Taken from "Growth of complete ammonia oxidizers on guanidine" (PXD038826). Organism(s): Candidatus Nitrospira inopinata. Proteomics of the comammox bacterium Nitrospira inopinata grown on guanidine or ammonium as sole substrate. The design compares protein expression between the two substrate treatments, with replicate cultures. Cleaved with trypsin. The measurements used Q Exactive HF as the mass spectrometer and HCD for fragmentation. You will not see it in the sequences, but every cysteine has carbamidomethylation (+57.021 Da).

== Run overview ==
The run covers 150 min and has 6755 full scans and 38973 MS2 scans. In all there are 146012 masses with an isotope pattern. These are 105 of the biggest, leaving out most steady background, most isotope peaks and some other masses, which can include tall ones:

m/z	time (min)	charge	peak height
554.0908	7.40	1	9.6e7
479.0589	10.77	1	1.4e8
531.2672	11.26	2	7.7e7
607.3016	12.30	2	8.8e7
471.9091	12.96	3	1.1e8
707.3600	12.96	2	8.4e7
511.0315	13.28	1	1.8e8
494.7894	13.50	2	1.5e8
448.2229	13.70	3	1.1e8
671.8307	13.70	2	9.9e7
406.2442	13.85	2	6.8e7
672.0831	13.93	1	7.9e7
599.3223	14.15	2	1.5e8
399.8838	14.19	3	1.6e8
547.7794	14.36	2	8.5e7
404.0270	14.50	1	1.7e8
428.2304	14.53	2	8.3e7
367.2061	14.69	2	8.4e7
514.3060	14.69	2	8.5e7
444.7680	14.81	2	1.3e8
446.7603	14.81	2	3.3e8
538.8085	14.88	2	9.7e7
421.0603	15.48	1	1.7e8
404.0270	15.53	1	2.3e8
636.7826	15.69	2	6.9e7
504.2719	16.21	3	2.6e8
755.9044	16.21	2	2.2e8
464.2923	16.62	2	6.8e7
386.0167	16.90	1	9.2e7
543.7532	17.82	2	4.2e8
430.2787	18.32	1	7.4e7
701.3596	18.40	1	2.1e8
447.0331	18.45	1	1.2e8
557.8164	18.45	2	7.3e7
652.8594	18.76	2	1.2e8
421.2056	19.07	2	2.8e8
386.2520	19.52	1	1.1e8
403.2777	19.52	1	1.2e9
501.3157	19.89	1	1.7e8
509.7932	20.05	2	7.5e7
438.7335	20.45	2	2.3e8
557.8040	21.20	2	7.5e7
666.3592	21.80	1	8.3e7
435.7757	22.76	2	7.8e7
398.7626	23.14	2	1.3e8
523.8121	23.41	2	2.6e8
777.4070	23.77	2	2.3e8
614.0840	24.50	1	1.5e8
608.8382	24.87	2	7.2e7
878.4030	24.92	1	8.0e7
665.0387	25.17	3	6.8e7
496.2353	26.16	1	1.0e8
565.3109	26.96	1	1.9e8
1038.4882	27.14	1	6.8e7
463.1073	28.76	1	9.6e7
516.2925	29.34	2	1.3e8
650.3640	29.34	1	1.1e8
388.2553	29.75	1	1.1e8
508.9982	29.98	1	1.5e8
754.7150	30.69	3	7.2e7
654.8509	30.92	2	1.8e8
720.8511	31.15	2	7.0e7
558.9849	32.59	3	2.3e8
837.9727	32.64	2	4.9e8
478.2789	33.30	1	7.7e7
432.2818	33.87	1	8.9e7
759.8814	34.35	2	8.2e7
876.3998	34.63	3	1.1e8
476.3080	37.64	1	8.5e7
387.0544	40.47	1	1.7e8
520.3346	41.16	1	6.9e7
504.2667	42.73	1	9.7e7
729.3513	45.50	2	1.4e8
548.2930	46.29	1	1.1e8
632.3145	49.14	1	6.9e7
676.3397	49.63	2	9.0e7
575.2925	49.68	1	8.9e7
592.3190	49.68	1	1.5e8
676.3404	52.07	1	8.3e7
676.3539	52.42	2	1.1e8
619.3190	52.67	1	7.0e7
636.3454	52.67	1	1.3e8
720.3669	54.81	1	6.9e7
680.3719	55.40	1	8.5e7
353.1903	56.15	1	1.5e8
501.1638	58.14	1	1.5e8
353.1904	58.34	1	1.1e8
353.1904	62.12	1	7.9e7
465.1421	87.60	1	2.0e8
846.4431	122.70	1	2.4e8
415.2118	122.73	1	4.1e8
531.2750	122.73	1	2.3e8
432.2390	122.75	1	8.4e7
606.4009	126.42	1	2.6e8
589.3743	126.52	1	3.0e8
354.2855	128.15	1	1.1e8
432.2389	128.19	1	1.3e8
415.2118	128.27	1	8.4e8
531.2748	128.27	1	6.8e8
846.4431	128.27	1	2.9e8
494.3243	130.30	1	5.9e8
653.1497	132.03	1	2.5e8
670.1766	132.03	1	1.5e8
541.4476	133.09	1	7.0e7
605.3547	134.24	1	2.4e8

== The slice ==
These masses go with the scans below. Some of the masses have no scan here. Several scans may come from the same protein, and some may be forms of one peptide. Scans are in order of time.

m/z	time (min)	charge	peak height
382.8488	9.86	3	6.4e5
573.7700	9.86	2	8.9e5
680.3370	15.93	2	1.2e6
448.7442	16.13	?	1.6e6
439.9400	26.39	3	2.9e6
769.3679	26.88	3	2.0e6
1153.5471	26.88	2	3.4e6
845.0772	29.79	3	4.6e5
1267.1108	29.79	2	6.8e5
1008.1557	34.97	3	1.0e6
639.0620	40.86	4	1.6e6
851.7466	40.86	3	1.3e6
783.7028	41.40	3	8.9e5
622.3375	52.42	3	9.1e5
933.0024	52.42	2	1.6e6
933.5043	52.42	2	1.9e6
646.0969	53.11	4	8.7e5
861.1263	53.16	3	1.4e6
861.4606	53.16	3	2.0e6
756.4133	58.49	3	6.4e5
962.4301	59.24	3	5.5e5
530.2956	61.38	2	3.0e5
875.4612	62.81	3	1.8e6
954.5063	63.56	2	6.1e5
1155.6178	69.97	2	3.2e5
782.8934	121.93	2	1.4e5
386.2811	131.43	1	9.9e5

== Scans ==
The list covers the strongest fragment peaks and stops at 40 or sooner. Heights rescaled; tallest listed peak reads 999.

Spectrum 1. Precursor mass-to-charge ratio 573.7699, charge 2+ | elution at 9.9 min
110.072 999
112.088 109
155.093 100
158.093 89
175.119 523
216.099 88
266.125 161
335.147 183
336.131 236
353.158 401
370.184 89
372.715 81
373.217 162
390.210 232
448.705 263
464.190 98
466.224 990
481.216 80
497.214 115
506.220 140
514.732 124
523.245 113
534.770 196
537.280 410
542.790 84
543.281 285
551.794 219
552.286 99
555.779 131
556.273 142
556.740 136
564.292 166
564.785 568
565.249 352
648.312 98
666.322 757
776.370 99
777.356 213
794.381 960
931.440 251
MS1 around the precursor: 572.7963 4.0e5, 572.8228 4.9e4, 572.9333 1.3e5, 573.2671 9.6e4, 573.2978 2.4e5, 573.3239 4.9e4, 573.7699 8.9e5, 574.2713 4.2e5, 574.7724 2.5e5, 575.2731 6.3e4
Leading candidate: TNHQEFGTGR
Chance of being right: 0.99
Alternatives: nothing close
Explained peaks:
110.072 999 imm(H)
112.088 109 imm(R-NH3)
155.093 100 unknown
158.093 89 y1-NH3+
175.119 523 y1+
216.099 88 b2+
266.125 161 internal HQ
335.147 183 b3-H2O+
336.131 236 b3-NH3+
353.158 401 b3+
370.184 89 unknown
372.715 81 unknown
373.217 162 unknown
390.210 232 y4+
448.705 263 unknown
464.190 98 b4-NH3+
466.224 990 y8++
481.216 80 b4+
497.214 115 unknown
506.220 140 unknown
514.732 124 y9-NH3++
523.245 113 y9++
534.770 196 unknown
537.280 410 y5+
542.790 84 unknown
543.281 285 unknown
551.794 219 unknown
552.286 99 unknown
555.779 131 unknown
556.273 142 unknown
556.740 136 unknown
564.292 166 unknown
564.785 568 unknown
565.249 352 unknown
648.312 98 y6-H2O+
666.322 757 y6+
776.370 99 y7-H2O+
777.356 213 y7-NH3+
794.381 960 y7+
931.440 251 y8+

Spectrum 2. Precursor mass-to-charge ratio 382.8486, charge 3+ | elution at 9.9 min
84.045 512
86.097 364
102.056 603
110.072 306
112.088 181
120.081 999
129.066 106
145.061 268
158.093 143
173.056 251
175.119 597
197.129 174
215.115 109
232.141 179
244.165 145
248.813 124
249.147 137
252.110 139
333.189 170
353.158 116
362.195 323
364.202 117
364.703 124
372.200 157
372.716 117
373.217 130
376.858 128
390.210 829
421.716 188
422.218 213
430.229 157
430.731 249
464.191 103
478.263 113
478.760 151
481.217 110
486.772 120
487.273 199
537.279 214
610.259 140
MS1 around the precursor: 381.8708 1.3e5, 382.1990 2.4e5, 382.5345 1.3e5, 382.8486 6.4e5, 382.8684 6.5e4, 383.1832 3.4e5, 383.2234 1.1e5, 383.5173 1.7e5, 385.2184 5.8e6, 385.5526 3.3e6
Same neutral mass as scan 1, in a different charge state and at about the same time. The peaks in common include that scan's b3+, b4+, y1+, y4+ and y5+.
Leading candidate: TNHQEFGTGR
Chance of being right: 0.99
Alternatives: nothing close
Explained peaks:
84.045 512 imm(E-H2O)
86.097 364 unknown
102.056 603 imm(E)
110.072 306 imm(H)
112.088 181 imm(R-NH3)
120.081 999 imm(F)
129.066 106 unknown
145.061 268 unknown
158.093 143 y1-NH3+
173.056 251 unknown
175.119 597 y1+
197.129 174 unknown
215.115 109 y2-NH3+
232.141 179 y2+
244.165 145 unknown
248.813 124 unknown
249.147 137 unknown
252.110 139 internal NH
333.189 170 y3+
353.158 116 b3+
362.195 323 unknown
364.202 117 unknown
364.703 124 unknown
372.200 157 y4-H2O+
372.716 117 unknown
373.217 130 unknown
376.858 128 unknown
390.210 829 y4+
421.716 188 unknown
422.218 213 unknown
430.229 157 unknown
430.731 249 unknown
464.191 103 b4-NH3+
478.263 113 unknown
478.760 151 unknown
481.217 110 b4+
486.772 120 unknown
487.273 199 unknown
537.279 214 y5+
610.259 140 b5+

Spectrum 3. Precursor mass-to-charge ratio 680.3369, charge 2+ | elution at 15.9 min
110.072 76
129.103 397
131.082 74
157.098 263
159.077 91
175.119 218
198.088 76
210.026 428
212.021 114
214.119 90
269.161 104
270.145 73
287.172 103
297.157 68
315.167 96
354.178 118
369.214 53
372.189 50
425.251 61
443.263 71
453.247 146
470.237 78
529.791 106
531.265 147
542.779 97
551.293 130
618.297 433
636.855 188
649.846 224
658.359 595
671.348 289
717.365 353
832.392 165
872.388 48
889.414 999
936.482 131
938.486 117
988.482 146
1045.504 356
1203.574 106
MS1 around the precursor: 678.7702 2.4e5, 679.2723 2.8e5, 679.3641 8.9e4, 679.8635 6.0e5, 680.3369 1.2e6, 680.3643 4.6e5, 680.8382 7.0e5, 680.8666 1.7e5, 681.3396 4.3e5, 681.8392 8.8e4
Leading candidate: GVGTGVGDVSGNANR
Chance of being right: 0.99
Alternatives: nothing close
Explained peaks:
110.072 76 unknown
129.103 397 a2+
131.082 74 internal GT-CO
157.098 263 b2+
159.077 91 internal GT
175.119 218 y1+
198.088 76 unknown
210.026 428 unknown
212.021 114 unknown
214.119 90 b3+
269.161 104 unknown
270.145 73 unknown
287.172 103 a4+
297.157 68 b4-H2O+
315.167 96 b4+
354.178 118 b5-H2O+
369.214 53 unknown
372.189 50 b5+
425.251 61 unknown
443.263 71 unknown
453.247 146 b6-H2O+
470.237 78 unknown
529.791 106 unknown
531.265 147 y5+
542.779 97 unknown
551.293 130 unknown
618.297 433 y6+
636.855 188 unknown
649.846 224 unknown
658.359 595 unknown
671.348 289 unknown
717.365 353 y7+
832.392 165 y8+
872.388 48 y9-NH3+
889.414 999 y9+
936.482 131 unknown
938.486 117 unknown
988.482 146 y10+
1045.504 356 y11+
1203.574 106 y13+

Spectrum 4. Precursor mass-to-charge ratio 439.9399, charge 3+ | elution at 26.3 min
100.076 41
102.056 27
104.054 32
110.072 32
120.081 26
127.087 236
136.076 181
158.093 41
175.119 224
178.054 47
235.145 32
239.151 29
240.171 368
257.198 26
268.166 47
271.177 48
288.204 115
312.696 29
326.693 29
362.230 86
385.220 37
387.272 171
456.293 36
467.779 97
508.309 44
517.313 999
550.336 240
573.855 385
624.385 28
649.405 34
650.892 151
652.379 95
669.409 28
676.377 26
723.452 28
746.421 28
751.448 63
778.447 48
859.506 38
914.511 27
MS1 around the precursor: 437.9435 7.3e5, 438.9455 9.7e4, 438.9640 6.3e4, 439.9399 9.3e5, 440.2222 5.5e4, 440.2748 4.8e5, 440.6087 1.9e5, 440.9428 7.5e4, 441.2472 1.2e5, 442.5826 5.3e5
Leading candidate: [Carbamyl]-KIVREVYVLR
Chance of being right: 0.70
Alternatives: K[Carbamyl]IVREVYVLR (0.20)
The peaks do not settle the modification site.
Explained peaks under the best match:
100.076 41 unknown
102.056 27 imm(E)
104.054 32 unknown
110.072 32 unknown
120.081 26 unknown
127.087 236 unknown
136.076 181 imm(Y)
158.093 41 y1-NH3+
175.119 224 y1+
178.054 47 unknown
235.145 32 unknown
239.151 29 unknown
240.171 368 unknown
257.198 26 a2+
268.166 47 b2-NH3+
271.177 48 y2-NH3+
288.204 115 y2+
312.696 29 unknown
326.693 29 b5-NH3++
362.230 86 unknown
385.220 37 internal VRE
387.272 171 y3+
456.293 36 unknown
467.779 97 y7++
508.309 44 y8-H2O++
517.313 999 y8++
550.336 240 y4+
573.855 385 y9++
624.385 28 unknown
649.405 34 y5+
650.892 151 unknown
652.379 95 b5-NH3+
669.409 28 b5+
676.377 26 unknown
723.452 28 unknown
746.421 28 unknown
751.448 63 b6-NH3+
778.447 48 y6+
859.506 38 unknown
914.511 27 b7-NH3+

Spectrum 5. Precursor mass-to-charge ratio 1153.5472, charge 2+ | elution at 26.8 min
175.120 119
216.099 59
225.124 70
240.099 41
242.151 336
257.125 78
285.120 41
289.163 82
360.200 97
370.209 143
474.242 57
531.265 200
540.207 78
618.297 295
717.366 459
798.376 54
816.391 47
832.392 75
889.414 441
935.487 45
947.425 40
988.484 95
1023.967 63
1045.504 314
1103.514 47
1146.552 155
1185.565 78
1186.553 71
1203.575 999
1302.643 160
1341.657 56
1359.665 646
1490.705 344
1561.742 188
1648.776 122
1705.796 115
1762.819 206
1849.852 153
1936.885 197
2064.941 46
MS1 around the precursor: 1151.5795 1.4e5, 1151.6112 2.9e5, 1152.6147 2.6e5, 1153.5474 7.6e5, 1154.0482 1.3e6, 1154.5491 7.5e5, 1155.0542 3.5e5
Compared with scan 3, this peptide measures about 946.42 Da heavier. Shared peaks include scan 3's y5+, y6+, y7+, y8+, y9+, y10+, y11+ and y13+. Shifted by that mass: that scan's b2+ to 1103.514 (b12+ here).
Leading candidate: LQQSSGGSAMGVGTGVGDVSGNANR
Chance of being right: 0.99
Alternatives: nothing close
Explained peaks:
175.120 119 y1+
216.099 59 internal QS
225.124 70 b2-NH3+
240.099 41 unknown
242.151 336 b2+
257.125 78 internal QQ
285.120 41 unknown
289.163 82 y2+
360.200 97 y3+
370.209 143 b3+
474.242 57 y4+
531.265 200 y5+
540.207 78 unknown
618.297 295 y6+
717.366 459 y7+
798.376 54 b9-H2O+
816.391 47 b9+
832.392 75 y8+
889.414 441 y9+
935.487 45 unknown
947.425 40 b10+
988.484 95 y10+
1023.967 63 y23-H2O++
1045.504 314 y11+
1103.514 47 b12+
1146.552 155 y12+
1185.565 78 y13-H2O+
1186.553 71 y13-NH3+
1203.575 999 y13+
1302.643 160 y14+
1341.657 56 y15-H2O+
1359.665 646 y15+
1490.705 344 y16+
1561.742 188 y17+
1648.776 122 y18+
1705.796 115 y19+
1762.819 206 y20+
1849.852 153 y21+
1936.885 197 y22+
2064.941 46 y23+

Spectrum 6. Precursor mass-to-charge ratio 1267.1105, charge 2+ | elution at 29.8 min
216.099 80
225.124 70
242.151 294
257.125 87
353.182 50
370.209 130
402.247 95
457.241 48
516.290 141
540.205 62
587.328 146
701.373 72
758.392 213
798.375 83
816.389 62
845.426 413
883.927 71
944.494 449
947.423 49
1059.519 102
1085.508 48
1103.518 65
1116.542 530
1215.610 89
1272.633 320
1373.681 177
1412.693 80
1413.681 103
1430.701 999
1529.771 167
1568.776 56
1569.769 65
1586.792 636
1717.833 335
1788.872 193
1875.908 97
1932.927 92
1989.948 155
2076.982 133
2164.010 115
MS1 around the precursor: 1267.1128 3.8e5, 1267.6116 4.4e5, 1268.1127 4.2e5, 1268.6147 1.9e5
Against scan 5, this peptide measures about 227.13 Da heavier. The peaks in common include scan 5's b2+, b3+, b9+, b10+ and b12+. Moved by the same mass: that scan's y1+ to 402.247 (y3+ here), y2+ to 516.290 (y4+ here), y3+ to 587.328 (y5+ here), y4+ to 701.373 (y6+ here), y5+ to 758.392 (y7+ here).
Leading candidate: LQQSSGGSAMGVGTGVGDVSGNANRVQ
Chance of being right: 0.99
Alternatives: nothing close
Explained peaks:
216.099 80 internal QS
225.124 70 b2-NH3+
242.151 294 b2+
257.125 87 internal QQ
353.182 50 b3-NH3+
370.209 130 b3+
402.247 95 y3+
457.241 48 b4+
516.290 141 y4+
540.205 62 unknown
587.328 146 y5+
701.373 72 y6+
758.392 213 y7+
798.375 83 b9-H2O+
816.389 62 b9+
845.426 413 y8+
883.927 71 unknown
944.494 449 y9+
947.423 49 b10+
1059.519 102 y10+
1085.508 48 b12-H2O+
1103.518 65 b12+
1116.542 530 y11+
1215.610 89 y12+
1272.633 320 y13+
1373.681 177 y14+
1412.693 80 y15-H2O+
1413.681 103 y15-NH3+
1430.701 999 y15+
1529.771 167 y16+
1568.776 56 y17-H2O+
1569.769 65 y17-NH3+
1586.792 636 y17+
1717.833 335 y18+
1788.872 193 y19+
1875.908 97 y20+
1932.927 92 y21+
1989.948 155 y22+
2076.982 133 y23+
2164.010 115 y24+

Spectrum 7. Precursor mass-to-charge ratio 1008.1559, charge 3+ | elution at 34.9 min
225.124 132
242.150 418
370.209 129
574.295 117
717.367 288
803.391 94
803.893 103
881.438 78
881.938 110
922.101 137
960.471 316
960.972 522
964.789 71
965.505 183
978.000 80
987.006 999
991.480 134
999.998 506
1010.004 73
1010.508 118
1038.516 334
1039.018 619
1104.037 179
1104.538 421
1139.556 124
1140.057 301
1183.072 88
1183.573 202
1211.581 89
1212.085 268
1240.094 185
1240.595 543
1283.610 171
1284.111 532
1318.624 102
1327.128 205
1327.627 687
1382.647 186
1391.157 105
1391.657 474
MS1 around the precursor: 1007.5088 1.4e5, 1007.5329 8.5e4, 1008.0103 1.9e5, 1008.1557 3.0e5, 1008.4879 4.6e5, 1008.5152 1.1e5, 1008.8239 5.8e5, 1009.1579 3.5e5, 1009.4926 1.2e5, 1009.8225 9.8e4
Leading candidate: LQQSSGGSAMGVGTGVGDVSGNANRVQAFDR
Chance of being right: 0.99
Alternatives: nothing close
Explained peaks:
225.124 132 b2-NH3+
242.150 418 b2+
370.209 129 b3+
574.295 117 unknown
717.367 288 y13++
803.391 94 y15++
803.893 103 y15++ 13C
881.438 78 y17++
881.938 110 y17++ 13C
922.101 137 unknown
960.471 316 y19++
960.972 522 y19++ 13C
964.789 71 unknown
965.505 183 unknown
978.000 80 unknown
987.006 999 unknown
991.480 134 unknown
999.998 506 unknown
1010.004 73 y20++
1010.508 118 y20++ 13C
1038.516 334 y21++
1039.018 619 y21++ 13C
1104.037 179 y22++
1104.538 421 y22++ 13C
1139.556 124 y23++
1140.057 301 y23++ 13C
1183.072 88 y24++
1183.573 202 y24++ 13C
1211.581 89 y25++
1212.085 268 unknown
1240.094 185 y26++
1240.595 543 unknown
1283.610 171 y27++
1284.111 532 unknown
1318.624 102 unknown
1327.128 205 y28++
1327.627 687 unknown
1382.647 186 y29-NH3++
1391.157 105 y29++
1391.657 474 unknown

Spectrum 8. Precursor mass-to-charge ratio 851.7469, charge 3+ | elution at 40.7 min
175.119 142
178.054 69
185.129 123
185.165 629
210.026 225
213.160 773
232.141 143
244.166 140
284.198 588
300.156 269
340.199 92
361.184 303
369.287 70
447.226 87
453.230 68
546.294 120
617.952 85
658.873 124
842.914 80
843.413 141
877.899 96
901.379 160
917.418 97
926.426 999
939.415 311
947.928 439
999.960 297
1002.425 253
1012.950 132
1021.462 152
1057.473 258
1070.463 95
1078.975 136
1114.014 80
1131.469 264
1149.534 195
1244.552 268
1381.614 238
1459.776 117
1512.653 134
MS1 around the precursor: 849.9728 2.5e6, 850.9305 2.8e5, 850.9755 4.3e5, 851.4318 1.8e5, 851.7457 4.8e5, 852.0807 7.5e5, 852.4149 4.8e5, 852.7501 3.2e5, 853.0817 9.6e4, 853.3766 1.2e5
Leading candidate: VLAIDFPGGK[Carbamyl]MHLETGGSSHDEGR
Chance of being right: 0.30
Alternatives: nothing close
Explained peaks:
175.119 142 y1+
178.054 69 unknown
185.129 123 internal LA
185.165 629 a2+
210.026 225 unknown
213.160 773 b2+
232.141 143 y2+
244.166 140 unknown
284.198 588 b3+
300.156 269 internal AID
340.199 92 unknown
361.184 303 y3+
369.287 70 unknown
447.226 87 internal AIDF
453.230 68 unknown
546.294 120 unknown
617.952 85 unknown
658.873 124 unknown
842.914 80 unknown
843.413 141 unknown
877.899 96 unknown
901.379 160 y9+
917.418 97 unknown
926.426 999 unknown
939.415 311 y18-NH3++
947.928 439 y18++
999.960 297 unknown
1002.425 253 y10+
1012.950 132 y19-NH3++
1021.462 152 y19++
1057.473 258 unknown
1070.463 95 y20-NH3++
1078.975 136 y20++
1114.014 80 unknown
1131.469 264 y11+
1149.534 195 unknown
1244.552 268 y12+
1381.614 238 y13+
1459.776 117 unknown
1512.653 134 y14+

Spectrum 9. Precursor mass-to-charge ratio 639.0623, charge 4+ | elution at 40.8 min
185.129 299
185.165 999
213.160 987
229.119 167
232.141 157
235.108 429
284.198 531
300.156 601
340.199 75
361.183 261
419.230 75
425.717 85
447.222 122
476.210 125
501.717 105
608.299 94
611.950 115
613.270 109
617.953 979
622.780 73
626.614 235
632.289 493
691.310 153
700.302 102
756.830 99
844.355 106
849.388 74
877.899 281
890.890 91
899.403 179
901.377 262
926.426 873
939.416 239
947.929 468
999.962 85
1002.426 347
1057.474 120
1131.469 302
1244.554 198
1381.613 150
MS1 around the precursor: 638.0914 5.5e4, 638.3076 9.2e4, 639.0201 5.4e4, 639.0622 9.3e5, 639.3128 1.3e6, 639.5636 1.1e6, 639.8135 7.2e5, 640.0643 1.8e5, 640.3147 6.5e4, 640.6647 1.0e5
Leading candidate: unknown

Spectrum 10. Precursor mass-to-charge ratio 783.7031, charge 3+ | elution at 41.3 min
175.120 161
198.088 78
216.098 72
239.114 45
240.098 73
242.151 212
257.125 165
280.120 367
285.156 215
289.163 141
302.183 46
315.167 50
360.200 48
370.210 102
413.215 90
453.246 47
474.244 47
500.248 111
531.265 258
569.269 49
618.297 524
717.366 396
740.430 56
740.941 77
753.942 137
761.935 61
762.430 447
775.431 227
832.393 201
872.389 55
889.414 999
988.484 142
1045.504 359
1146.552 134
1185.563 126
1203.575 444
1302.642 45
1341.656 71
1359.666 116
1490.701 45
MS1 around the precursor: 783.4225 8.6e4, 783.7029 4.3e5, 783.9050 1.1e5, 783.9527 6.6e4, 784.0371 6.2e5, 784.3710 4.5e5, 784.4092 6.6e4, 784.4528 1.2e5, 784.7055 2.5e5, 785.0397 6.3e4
Against scan 5, the neutral mass is about 43.01 Da heavier. The peaks in common include scan 5's y9+, y10+, y11+, y12+, y13+, y14+, y15+ and y16+. Moved by the same mass: scan 5's b2+ to 285.156, b3+ to 413.215.
Leading candidate: [Carbamyl]-LQQSSGGSAMGVGTGVGDVSGNANR
Chance of being right: 0.75
Alternatives: nothing close
Explained peaks:
175.120 161 y1+
198.088 78 internal QS-H2O
216.098 72 internal QS
239.114 45 unknown
240.098 73 unknown
242.151 212 unknown
257.125 165 internal QQ
280.120 367 unknown
285.156 215 b2+
289.163 141 y2+
302.183 46 unknown
315.167 50 internal GVGT
360.200 48 y3+
370.210 102 unknown
413.215 90 b3+
453.246 47 unknown
474.244 47 y4+
500.248 111 b4+
531.265 258 y5+
569.269 49 b5-H2O+
618.297 524 y6+
717.366 396 y7+
740.430 56 unknown
740.941 77 unknown
753.942 137 unknown
761.935 61 unknown
762.430 447 unknown
775.431 227 unknown
832.393 201 y8+
872.389 55 y9-NH3+
889.414 999 y9+
988.484 142 y10+
1045.504 359 y11+
1146.552 134 y12+
1185.563 126 y13-H2O+
1203.575 444 y13+
1302.642 45 y14+
1341.656 71 y15-H2O+
1359.666 116 y15+
1490.701 45 y16+

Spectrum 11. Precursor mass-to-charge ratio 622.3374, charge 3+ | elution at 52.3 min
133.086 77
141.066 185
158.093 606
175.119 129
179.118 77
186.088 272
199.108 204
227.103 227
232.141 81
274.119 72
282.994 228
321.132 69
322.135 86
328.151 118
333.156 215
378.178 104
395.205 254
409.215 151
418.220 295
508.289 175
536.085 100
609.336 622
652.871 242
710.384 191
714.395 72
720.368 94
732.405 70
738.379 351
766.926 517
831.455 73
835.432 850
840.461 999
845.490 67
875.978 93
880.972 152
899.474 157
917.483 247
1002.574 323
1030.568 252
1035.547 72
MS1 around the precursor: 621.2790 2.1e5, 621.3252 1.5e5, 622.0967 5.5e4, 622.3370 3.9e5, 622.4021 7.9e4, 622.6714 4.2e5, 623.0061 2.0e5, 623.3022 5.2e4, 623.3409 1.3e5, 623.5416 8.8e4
Leading candidate: NAFLDRLSLPETIYGR
Chance of being right: 0.99
Alternatives: nothing close
Explained peaks:
133.086 77 unknown
141.066 185 unknown
158.093 606 a2+
175.119 129 y1+
179.118 77 unknown
186.088 272 b2+
199.108 204 internal PE-CO
227.103 227 internal PE
232.141 81 y2+
274.119 72 unknown
282.994 228 unknown
321.132 69 unknown
322.135 86 unknown
328.151 118 internal PET
333.156 215 b3+
378.178 104 y3-NH3+
395.205 254 y3+
409.215 151 y7-H2O++
418.220 295 y7++
508.289 175 y4+
536.085 100 unknown
609.336 622 y5+
652.871 242 y11++
710.384 191 y12++
714.395 72 unknown
720.368 94 y6-H2O+
732.405 70 unknown
738.379 351 y6+
766.926 517 y13++
831.455 73 y14-H2O++
835.432 850 y7+
840.461 999 y14++
845.490 67 unknown
875.978 93 y15++
880.972 152 unknown
899.474 157 b8-H2O+
917.483 247 b8+
1002.574 323 a9+
1030.568 252 b9+
1035.547 72 y9+

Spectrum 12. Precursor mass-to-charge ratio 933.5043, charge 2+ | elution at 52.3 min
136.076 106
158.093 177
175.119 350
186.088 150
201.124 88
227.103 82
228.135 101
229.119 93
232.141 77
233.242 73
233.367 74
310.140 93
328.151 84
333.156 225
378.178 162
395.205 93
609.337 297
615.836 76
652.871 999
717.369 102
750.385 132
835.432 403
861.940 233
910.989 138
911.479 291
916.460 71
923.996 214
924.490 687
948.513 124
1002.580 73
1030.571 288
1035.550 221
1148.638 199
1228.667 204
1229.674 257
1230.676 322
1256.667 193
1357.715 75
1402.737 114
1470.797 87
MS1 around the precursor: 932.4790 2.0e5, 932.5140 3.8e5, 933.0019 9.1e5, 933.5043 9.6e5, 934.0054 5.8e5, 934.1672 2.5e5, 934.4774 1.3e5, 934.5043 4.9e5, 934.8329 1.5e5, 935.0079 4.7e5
Leading candidate: NAFLDRLSLPETIYGR selected as M+1
Chance of being right: 0.99
Alternatives: nothing close
Explained peaks:
136.076 106 imm(Y)
158.093 177 a2+
175.119 350 y1+
186.088 150 b2+
201.124 88 internal LS
227.103 82 internal PE
228.135 101 unknown
229.119 93 internal LD
232.141 77 y2+
233.242 73 unknown
233.367 74 unknown
310.140 93 internal PET-H2O
328.151 84 internal PET
333.156 225 b3+
378.178 162 y3-NH3+
395.205 93 y3+
609.337 297 y5+
615.836 76 unknown
652.871 999 y11++
717.369 102 b6+
750.385 132 unknown
835.432 403 y7+
861.940 233 unknown
910.989 138 unknown
911.479 291 unknown
916.460 71 unknown
923.996 214 precursor-H2O++
924.490 687 precursor-NH3++
948.513 124 y8+
1002.580 73 a9+
1030.571 288 b9+
1035.550 221 y9+
1148.638 199 y10+
1228.667 204 a11+
1229.674 257 a11+ 13C
1230.676 322 a11+ 13C2
1256.667 193 b11+
1357.715 75 b12+
1402.737 114 y12-NH3+
1470.797 87 b13+

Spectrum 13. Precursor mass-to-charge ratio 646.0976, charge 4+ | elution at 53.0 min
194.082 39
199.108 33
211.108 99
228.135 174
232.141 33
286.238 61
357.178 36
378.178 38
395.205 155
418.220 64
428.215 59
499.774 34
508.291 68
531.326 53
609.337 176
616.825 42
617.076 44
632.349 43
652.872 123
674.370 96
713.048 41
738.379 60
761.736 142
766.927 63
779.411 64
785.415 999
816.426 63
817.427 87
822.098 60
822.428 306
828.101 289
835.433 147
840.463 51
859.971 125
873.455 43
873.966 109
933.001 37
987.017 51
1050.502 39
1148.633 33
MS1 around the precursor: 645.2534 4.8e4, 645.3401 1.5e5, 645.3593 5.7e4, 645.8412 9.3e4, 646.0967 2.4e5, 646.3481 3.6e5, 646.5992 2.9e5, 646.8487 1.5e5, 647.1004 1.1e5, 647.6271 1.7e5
Relative to scan 11, this peptide measures about 716.37 Da heavier. The peaks in common include that scan's y4+, y5+, y6+, y7+, y7++, y11++, y13++ and y14++.
Leading candidate: VQAFDRNAFLDRLSLPETIYGR
Chance of being right: 0.99
Alternatives: nothing close
Explained peaks:
194.082 39 unknown
199.108 33 unknown
211.108 99 b2-NH3+
228.135 174 b2+
232.141 33 y2+
286.238 61 unknown
357.178 36 unknown
378.178 38 y3-NH3+
395.205 155 y3+
418.220 64 y7++
428.215 59 unknown
499.774 34 unknown
508.291 68 y4+
531.326 53 unknown
609.337 176 y5+
616.825 42 unknown
617.076 44 unknown
632.349 43 unknown
652.872 123 y11++
674.370 96 y17+++
713.048 41 unknown
738.379 60 y6+
761.736 142 y19+++
766.927 63 y13++
779.411 64 unknown
785.415 999 y20+++
816.426 63 unknown
817.427 87 b14++
822.098 60 unknown
822.428 306 unknown
828.101 289 y21+++
835.433 147 y7+
840.463 51 y14++
859.971 125 unknown
873.455 43 unknown
873.966 109 b15++
933.001 37 y16++
987.017 51 b17++
1050.502 39 unknown
1148.633 33 y10+

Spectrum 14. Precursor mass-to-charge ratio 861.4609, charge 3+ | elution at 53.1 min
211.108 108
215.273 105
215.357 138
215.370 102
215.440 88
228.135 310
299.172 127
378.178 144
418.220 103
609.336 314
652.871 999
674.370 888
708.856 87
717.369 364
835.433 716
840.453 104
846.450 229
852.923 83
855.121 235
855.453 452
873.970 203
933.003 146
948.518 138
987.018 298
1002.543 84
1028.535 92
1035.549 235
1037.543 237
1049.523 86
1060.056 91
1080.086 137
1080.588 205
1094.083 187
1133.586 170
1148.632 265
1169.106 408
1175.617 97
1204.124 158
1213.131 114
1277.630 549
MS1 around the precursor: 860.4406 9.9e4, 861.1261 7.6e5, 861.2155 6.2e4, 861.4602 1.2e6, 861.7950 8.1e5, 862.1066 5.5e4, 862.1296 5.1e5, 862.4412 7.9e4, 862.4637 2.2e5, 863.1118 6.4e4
Leading candidate: VQAFDRNAFLDRLSLPETIYGR selected as M+1
Chance of being right: 0.99
Alternatives: nothing close
Explained peaks:
211.108 108 b2-NH3+
215.273 105 unknown
215.357 138 unknown
215.370 102 unknown
215.440 88 unknown
228.135 310 b2+
299.172 127 b3+
378.178 144 y3-NH3+
418.220 103 y7++
609.336 314 y5+
652.871 999 y11++
674.370 888 unknown
708.856 87 b12-NH3++
717.369 364 b6+
835.433 716 y7+
840.453 104 y14++
846.450 229 unknown
852.923 83 unknown
855.121 235 precursor-H2O+++
855.453 452 precursor-NH3+++
873.970 203 b15++
933.003 146 y16++
948.518 138 y8+
987.018 298 b17++
1002.543 84 y17-NH3++
1028.535 92 b18-H2O++
1035.549 235 y9+
1037.543 237 b18++
1049.523 86 b9+
1060.056 91 y18-NH3++
1080.086 137 unknown
1080.588 205 unknown
1094.083 187 b19++
1133.586 170 y19-NH3++
1148.632 265 y10+
1169.106 408 y20-NH3++
1175.617 97 b20++
1204.124 158 b21++
1213.131 114 unknown
1277.630 549 b11+

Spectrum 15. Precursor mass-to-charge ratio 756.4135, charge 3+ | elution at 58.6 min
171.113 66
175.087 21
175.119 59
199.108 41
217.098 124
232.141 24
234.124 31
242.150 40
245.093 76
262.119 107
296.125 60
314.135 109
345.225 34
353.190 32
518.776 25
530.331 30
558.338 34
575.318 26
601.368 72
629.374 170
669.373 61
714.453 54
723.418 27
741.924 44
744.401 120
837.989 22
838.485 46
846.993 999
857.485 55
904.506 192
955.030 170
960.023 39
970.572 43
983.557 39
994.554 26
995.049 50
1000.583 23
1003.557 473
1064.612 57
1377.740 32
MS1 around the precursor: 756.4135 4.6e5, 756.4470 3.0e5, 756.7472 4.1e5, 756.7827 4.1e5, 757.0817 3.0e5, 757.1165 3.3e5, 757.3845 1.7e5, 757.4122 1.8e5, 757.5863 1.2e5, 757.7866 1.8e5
Leading candidate: FNPTDPINRLELLDANVIGR
Chance of being right: 0.99
Alternatives: nothing close
Explained peaks:
171.113 66 internal IG
175.087 21 unknown
175.119 59 y1+
199.108 41 internal PT
217.098 124 unknown
232.141 24 y2+
234.124 31 a2+
242.150 40 unknown
245.093 76 b2-NH3+
262.119 107 b2+
296.125 60 internal PTD-H2O
314.135 109 internal PTD
345.225 34 y3+
353.190 32 unknown
518.776 25 unknown
530.331 30 unknown
558.338 34 y5+
575.318 26 unknown
601.368 72 unknown
629.374 170 y6+
669.373 61 y18+++
714.453 54 unknown
723.418 27 internal PINRLE
741.924 44 y13++
744.401 120 y7+
837.989 22 y15-H2O++
838.485 46 y15-NH3++
846.993 999 y15++
857.485 55 y8+
904.506 192 y16++
955.030 170 y17++
960.023 39 unknown
970.572 43 y9+
983.557 39 unknown
994.554 26 y18-H2O++
995.049 50 y18-NH3++
1000.583 23 unknown
1003.557 473 y18++
1064.612 57 unknown
1377.740 32 unknown

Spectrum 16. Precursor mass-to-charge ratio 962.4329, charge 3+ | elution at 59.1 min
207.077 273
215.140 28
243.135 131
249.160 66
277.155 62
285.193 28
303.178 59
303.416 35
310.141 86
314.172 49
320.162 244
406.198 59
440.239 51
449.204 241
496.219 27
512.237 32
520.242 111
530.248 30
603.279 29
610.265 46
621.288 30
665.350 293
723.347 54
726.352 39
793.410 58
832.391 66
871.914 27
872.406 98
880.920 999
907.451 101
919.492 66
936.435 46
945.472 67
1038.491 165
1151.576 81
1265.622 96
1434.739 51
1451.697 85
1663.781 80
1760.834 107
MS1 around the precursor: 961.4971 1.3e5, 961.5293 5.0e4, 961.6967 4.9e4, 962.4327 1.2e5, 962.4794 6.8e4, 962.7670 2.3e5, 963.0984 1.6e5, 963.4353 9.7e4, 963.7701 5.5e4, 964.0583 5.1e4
Leading candidate: no peptide assigned

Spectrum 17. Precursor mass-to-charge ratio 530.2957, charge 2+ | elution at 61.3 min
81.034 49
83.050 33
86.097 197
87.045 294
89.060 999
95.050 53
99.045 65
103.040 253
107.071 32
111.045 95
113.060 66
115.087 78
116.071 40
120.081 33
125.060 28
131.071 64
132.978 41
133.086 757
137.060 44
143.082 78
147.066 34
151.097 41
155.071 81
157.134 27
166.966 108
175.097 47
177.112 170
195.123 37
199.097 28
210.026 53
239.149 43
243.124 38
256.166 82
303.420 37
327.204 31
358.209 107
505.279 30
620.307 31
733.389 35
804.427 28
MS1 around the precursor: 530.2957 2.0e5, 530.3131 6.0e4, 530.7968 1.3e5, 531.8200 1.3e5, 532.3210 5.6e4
Leading candidate: [Carbamyl]-VLAIDFPGGK
Chance of being right: 0.75
Alternatives: nothing close
Explained peaks:
81.034 49 unknown
83.050 33 unknown
86.097 197 imm(L/I)
87.045 294 unknown
89.060 999 unknown
95.050 53 unknown
99.045 65 unknown
103.040 253 unknown
107.071 32 unknown
111.045 95 unknown
113.060 66 unknown
115.087 78 a1+
116.071 40 unknown
120.081 33 imm(F)
125.060 28 unknown
131.071 64 unknown
132.978 41 unknown
133.086 757 unknown
137.060 44 unknown
143.082 78 b1+
147.066 34 unknown
151.097 41 unknown
155.071 81 unknown
157.134 27 unknown
166.966 108 unknown
175.097 47 unknown
177.112 170 unknown
195.123 37 unknown
199.097 28 unknown
210.026 53 unknown
239.149 43 unknown
243.124 38 unknown
256.166 82 b2+
303.420 37 unknown
327.204 31 b3+
358.209 107 y4+
505.279 30 y5+
620.307 31 y6+
733.389 35 y7+
804.427 28 y8+

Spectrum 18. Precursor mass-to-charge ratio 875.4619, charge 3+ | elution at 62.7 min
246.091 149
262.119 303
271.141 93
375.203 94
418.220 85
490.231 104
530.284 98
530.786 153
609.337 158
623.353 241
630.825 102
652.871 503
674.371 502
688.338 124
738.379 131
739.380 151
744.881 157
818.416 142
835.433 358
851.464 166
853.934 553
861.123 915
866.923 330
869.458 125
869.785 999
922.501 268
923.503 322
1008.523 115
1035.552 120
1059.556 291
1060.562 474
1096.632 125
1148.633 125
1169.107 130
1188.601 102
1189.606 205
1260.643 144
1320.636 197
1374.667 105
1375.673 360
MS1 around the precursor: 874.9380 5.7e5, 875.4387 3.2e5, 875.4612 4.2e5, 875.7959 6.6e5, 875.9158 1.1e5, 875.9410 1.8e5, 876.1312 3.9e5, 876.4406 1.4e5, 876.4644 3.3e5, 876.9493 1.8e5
Leading candidate: [Carbamyl]-VQAFDRNAFLDRLSLPETIYGR
Chance of being right: 0.40
Alternatives: nothing close
Explained peaks:
246.091 149 unknown
262.119 303 unknown
271.141 93 b2+
375.203 94 unknown
418.220 85 y7++
490.231 104 unknown
530.284 98 unknown
530.786 153 unknown
609.337 158 y5+
623.353 241 unknown
630.825 102 unknown
652.871 503 y11++
674.371 502 unknown
688.338 124 unknown
738.379 131 y6+
739.380 151 unknown
744.881 157 unknown
818.416 142 unknown
835.433 358 y7+
851.464 166 unknown
853.934 553 unknown
861.123 915 unknown
866.923 330 unknown
869.458 125 precursor-H2O+++
869.785 999 precursor-NH3+++
922.501 268 unknown
923.503 322 unknown
1008.523 115 b17++
1035.552 120 y9+
1059.556 291 y18-H2O++
1060.562 474 unknown
1096.632 125 unknown
1148.633 125 y10+
1169.107 130 y20-NH3++
1188.601 102 unknown
1189.606 205 unknown
1260.643 144 unknown
1320.636 197 b11+
1374.667 105 unknown
1375.673 360 unknown

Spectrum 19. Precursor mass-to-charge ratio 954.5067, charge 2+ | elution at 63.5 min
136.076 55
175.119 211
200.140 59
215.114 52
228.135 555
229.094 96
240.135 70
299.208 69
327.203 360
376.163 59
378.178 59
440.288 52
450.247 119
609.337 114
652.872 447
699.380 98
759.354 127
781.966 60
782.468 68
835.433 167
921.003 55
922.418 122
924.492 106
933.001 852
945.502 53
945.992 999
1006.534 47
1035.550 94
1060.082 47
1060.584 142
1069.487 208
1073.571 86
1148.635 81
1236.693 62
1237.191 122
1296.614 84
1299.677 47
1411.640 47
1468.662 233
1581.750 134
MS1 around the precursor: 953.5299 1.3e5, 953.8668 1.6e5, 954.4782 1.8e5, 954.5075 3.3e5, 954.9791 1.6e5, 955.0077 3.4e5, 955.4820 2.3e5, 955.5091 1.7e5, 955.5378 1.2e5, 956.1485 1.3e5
Against scan 11, this peptide measures about 43.01 Da heavier. Shared peaks include scan 11's y1+, y5+, y7+, y9+ and y11++. Shifted by that mass: that scan's b2+ to 229.094, b3+ to 376.163, b9+ to 1073.571.
Leading candidate: [Carbamyl]-NAFLDRLSLPETIYGR
Chance of being right: 0.80
Alternatives: nothing close
Explained peaks:
136.076 55 imm(Y)
175.119 211 y1+
200.140 59 unknown
215.114 52 y2-NH3+
228.135 555 unknown
229.094 96 b2+
240.135 70 unknown
299.208 69 unknown
327.203 360 unknown
376.163 59 b3+
378.178 59 y3-NH3+
440.288 52 unknown
450.247 119 unknown
609.337 114 y5+
652.872 447 y11++
699.380 98 unknown
759.354 127 unknown
781.966 60 unknown
782.468 68 unknown
835.433 167 y7+
921.003 55 unknown
922.418 122 unknown
924.492 106 unknown
933.001 852 unknown
945.502 53 precursor-H2O++
945.992 999 precursor-NH3++
1006.534 47 unknown
1035.550 94 y9+
1060.082 47 unknown
1060.584 142 unknown
1069.487 208 unknown
1073.571 86 b9+
1148.635 81 y10+
1236.693 62 unknown
1237.191 122 unknown
1296.614 84 unknown
1299.677 47 b11+
1411.640 47 unknown
1468.662 233 unknown
1581.750 134 unknown

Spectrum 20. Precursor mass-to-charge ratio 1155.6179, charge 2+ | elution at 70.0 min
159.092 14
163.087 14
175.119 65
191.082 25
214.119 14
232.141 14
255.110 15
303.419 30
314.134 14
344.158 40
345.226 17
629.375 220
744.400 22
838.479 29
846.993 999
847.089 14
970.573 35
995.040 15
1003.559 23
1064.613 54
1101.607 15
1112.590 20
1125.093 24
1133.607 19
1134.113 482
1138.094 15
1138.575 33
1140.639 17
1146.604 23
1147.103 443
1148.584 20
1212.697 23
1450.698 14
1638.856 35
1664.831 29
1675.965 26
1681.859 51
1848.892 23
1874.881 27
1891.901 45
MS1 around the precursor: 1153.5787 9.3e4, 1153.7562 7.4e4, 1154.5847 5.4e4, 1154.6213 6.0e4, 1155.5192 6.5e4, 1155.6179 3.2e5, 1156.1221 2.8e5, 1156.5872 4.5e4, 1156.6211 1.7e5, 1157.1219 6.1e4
Compared with scan 15, the neutral mass is about 43.00 Da heavier. The peaks in common include scan 15's y1+, y2+, y3+, y6+, y7+, y9+, y15++ and y18++.
Leading candidate: [Carbamyl]-FNPTDPINRLELLDANVIGR
Chance of being right: 0.90
Alternatives: nothing close
Explained peaks:
159.092 14 unknown
163.087 14 a1+
175.119 65 y1+
191.082 25 b1+
214.119 14 internal NV
232.141 14 y2+
255.110 15 unknown
303.419 30 unknown
314.134 14 internal PTD
344.158 40 unknown
345.226 17 y3+
629.375 220 y6+
744.400 22 y7+
838.479 29 y15-NH3++
846.993 999 y15++
847.089 14 unknown
970.573 35 y9+
995.040 15 y18-NH3++
1003.559 23 y18++
1064.613 54 unknown
1101.607 15 unknown
1112.590 20 unknown
1125.093 24 unknown
1133.607 19 unknown
1134.113 482 unknown
1138.094 15 unknown
1138.575 33 unknown
1140.639 17 unknown
1146.604 23 precursor-H2O++
1147.103 443 precursor-NH3++
1148.584 20 unknown
1212.697 23 y11+
1450.698 14 unknown
1638.856 35 unknown
1664.831 29 b14-NH3+
1675.965 26 y15-NH3+
1681.859 51 b14+
1848.892 23 unknown
1874.881 27 unknown
1891.901 45 unknown

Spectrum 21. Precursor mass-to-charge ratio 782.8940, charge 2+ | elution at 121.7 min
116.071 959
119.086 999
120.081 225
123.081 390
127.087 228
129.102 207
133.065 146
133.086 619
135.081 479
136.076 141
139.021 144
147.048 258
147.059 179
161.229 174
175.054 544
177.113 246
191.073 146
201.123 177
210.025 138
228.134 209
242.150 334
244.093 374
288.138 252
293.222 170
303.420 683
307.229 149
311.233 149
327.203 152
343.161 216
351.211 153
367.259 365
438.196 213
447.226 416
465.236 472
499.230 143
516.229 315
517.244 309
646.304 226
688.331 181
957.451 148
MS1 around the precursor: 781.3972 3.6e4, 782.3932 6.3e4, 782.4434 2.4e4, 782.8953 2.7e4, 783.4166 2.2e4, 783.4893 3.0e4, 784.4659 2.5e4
Leading candidate: unassigned

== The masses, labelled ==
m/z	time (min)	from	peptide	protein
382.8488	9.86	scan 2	TNHQEFGTGR	Uncharacterized protein (A0A0S4KTS7)
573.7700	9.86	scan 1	TNHQEFGTGR	Uncharacterized protein (A0A0S4KTS7)
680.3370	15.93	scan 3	GVGTGVGDVSGNANR	Uncharacterized protein (A0A0S4KTS7)
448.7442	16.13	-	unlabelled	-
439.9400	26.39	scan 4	[Carbamyl]-KIVREVYVLR (site uncertain)	Uncharacterized protein (A0A0S4KTS7)
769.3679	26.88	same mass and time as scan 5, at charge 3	LQQSSGGSAMGVGTGVGDVSGNANR	Uncharacterized protein (A0A0S4KTS7)
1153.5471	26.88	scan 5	LQQSSGGSAMGVGTGVGDVSGNANR	Uncharacterized protein (A0A0S4KTS7)
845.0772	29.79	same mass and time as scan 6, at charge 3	LQQSSGGSAMGVGTGVGDVSGNANRVQ	Uncharacterized protein (A0A0S4KTS7)
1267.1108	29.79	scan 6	LQQSSGGSAMGVGTGVGDVSGNANRVQ	Uncharacterized protein (A0A0S4KTS7)
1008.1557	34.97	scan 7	LQQSSGGSAMGVGTGVGDVSGNANRVQAFDR	Uncharacterized protein (A0A0S4KTS7)
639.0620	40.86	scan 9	unlabelled	-
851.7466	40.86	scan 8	VLAIDFPGGK[Carbamyl]MHLETGGSSHDEGR (only a guess)	Uncharacterized protein (A0A0S4KTS7), if the peptide is right
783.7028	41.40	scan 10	[Carbamyl]-LQQSSGGSAMGVGTGVGDVSGNANR (uncertain)	Uncharacterized protein (A0A0S4KTS7), if the peptide is right
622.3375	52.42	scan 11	NAFLDRLSLPETIYGR	Uncharacterized protein (A0A0S4KTS7)
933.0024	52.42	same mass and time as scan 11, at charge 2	NAFLDRLSLPETIYGR	Uncharacterized protein (A0A0S4KTS7)
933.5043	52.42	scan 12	NAFLDRLSLPETIYGR selected as M+1	Uncharacterized protein (A0A0S4KTS7)
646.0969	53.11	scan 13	VQAFDRNAFLDRLSLPETIYGR	Uncharacterized protein (A0A0S4KTS7)
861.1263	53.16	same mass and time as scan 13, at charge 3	VQAFDRNAFLDRLSLPETIYGR	Uncharacterized protein (A0A0S4KTS7)
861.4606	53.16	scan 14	VQAFDRNAFLDRLSLPETIYGR selected as M+1	Uncharacterized protein (A0A0S4KTS7)
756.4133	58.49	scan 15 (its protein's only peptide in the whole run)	FNPTDPINRLELLDANVIGR	Transporter (A0A0S4KLZ7) (rests on one peptide)
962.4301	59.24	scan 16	unlabelled	-
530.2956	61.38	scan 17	[Carbamyl]-VLAIDFPGGK (uncertain)	Uncharacterized protein (A0A0S4KTS7), if the peptide is right
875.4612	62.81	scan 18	[Carbamyl]-VQAFDRNAFLDRLSLPETIYGR (only a guess)	Uncharacterized protein (A0A0S4KTS7), if the peptide is right
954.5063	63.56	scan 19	[Carbamyl]-NAFLDRLSLPETIYGR (uncertain)	Uncharacterized protein (A0A0S4KTS7), if the peptide is right
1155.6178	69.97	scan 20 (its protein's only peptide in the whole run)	[Carbamyl]-FNPTDPINRLELLDANVIGR	Transporter (A0A0S4KLZ7) (rests on one peptide)
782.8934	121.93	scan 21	unlabelled	-
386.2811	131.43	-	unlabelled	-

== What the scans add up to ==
- Scans 1, 2, 3, 4, 5, 6, 7, 11, 12, 13 and 14: 8 peptides of Uncharacterized protein (NITINOP_2473, A0A0S4KTS7, Candidatus Nitrospira). These scans cover residues 26-72 and 136-155 of its 249 residues. Scans 8, 10, 17, 18 and 19 may belong here too.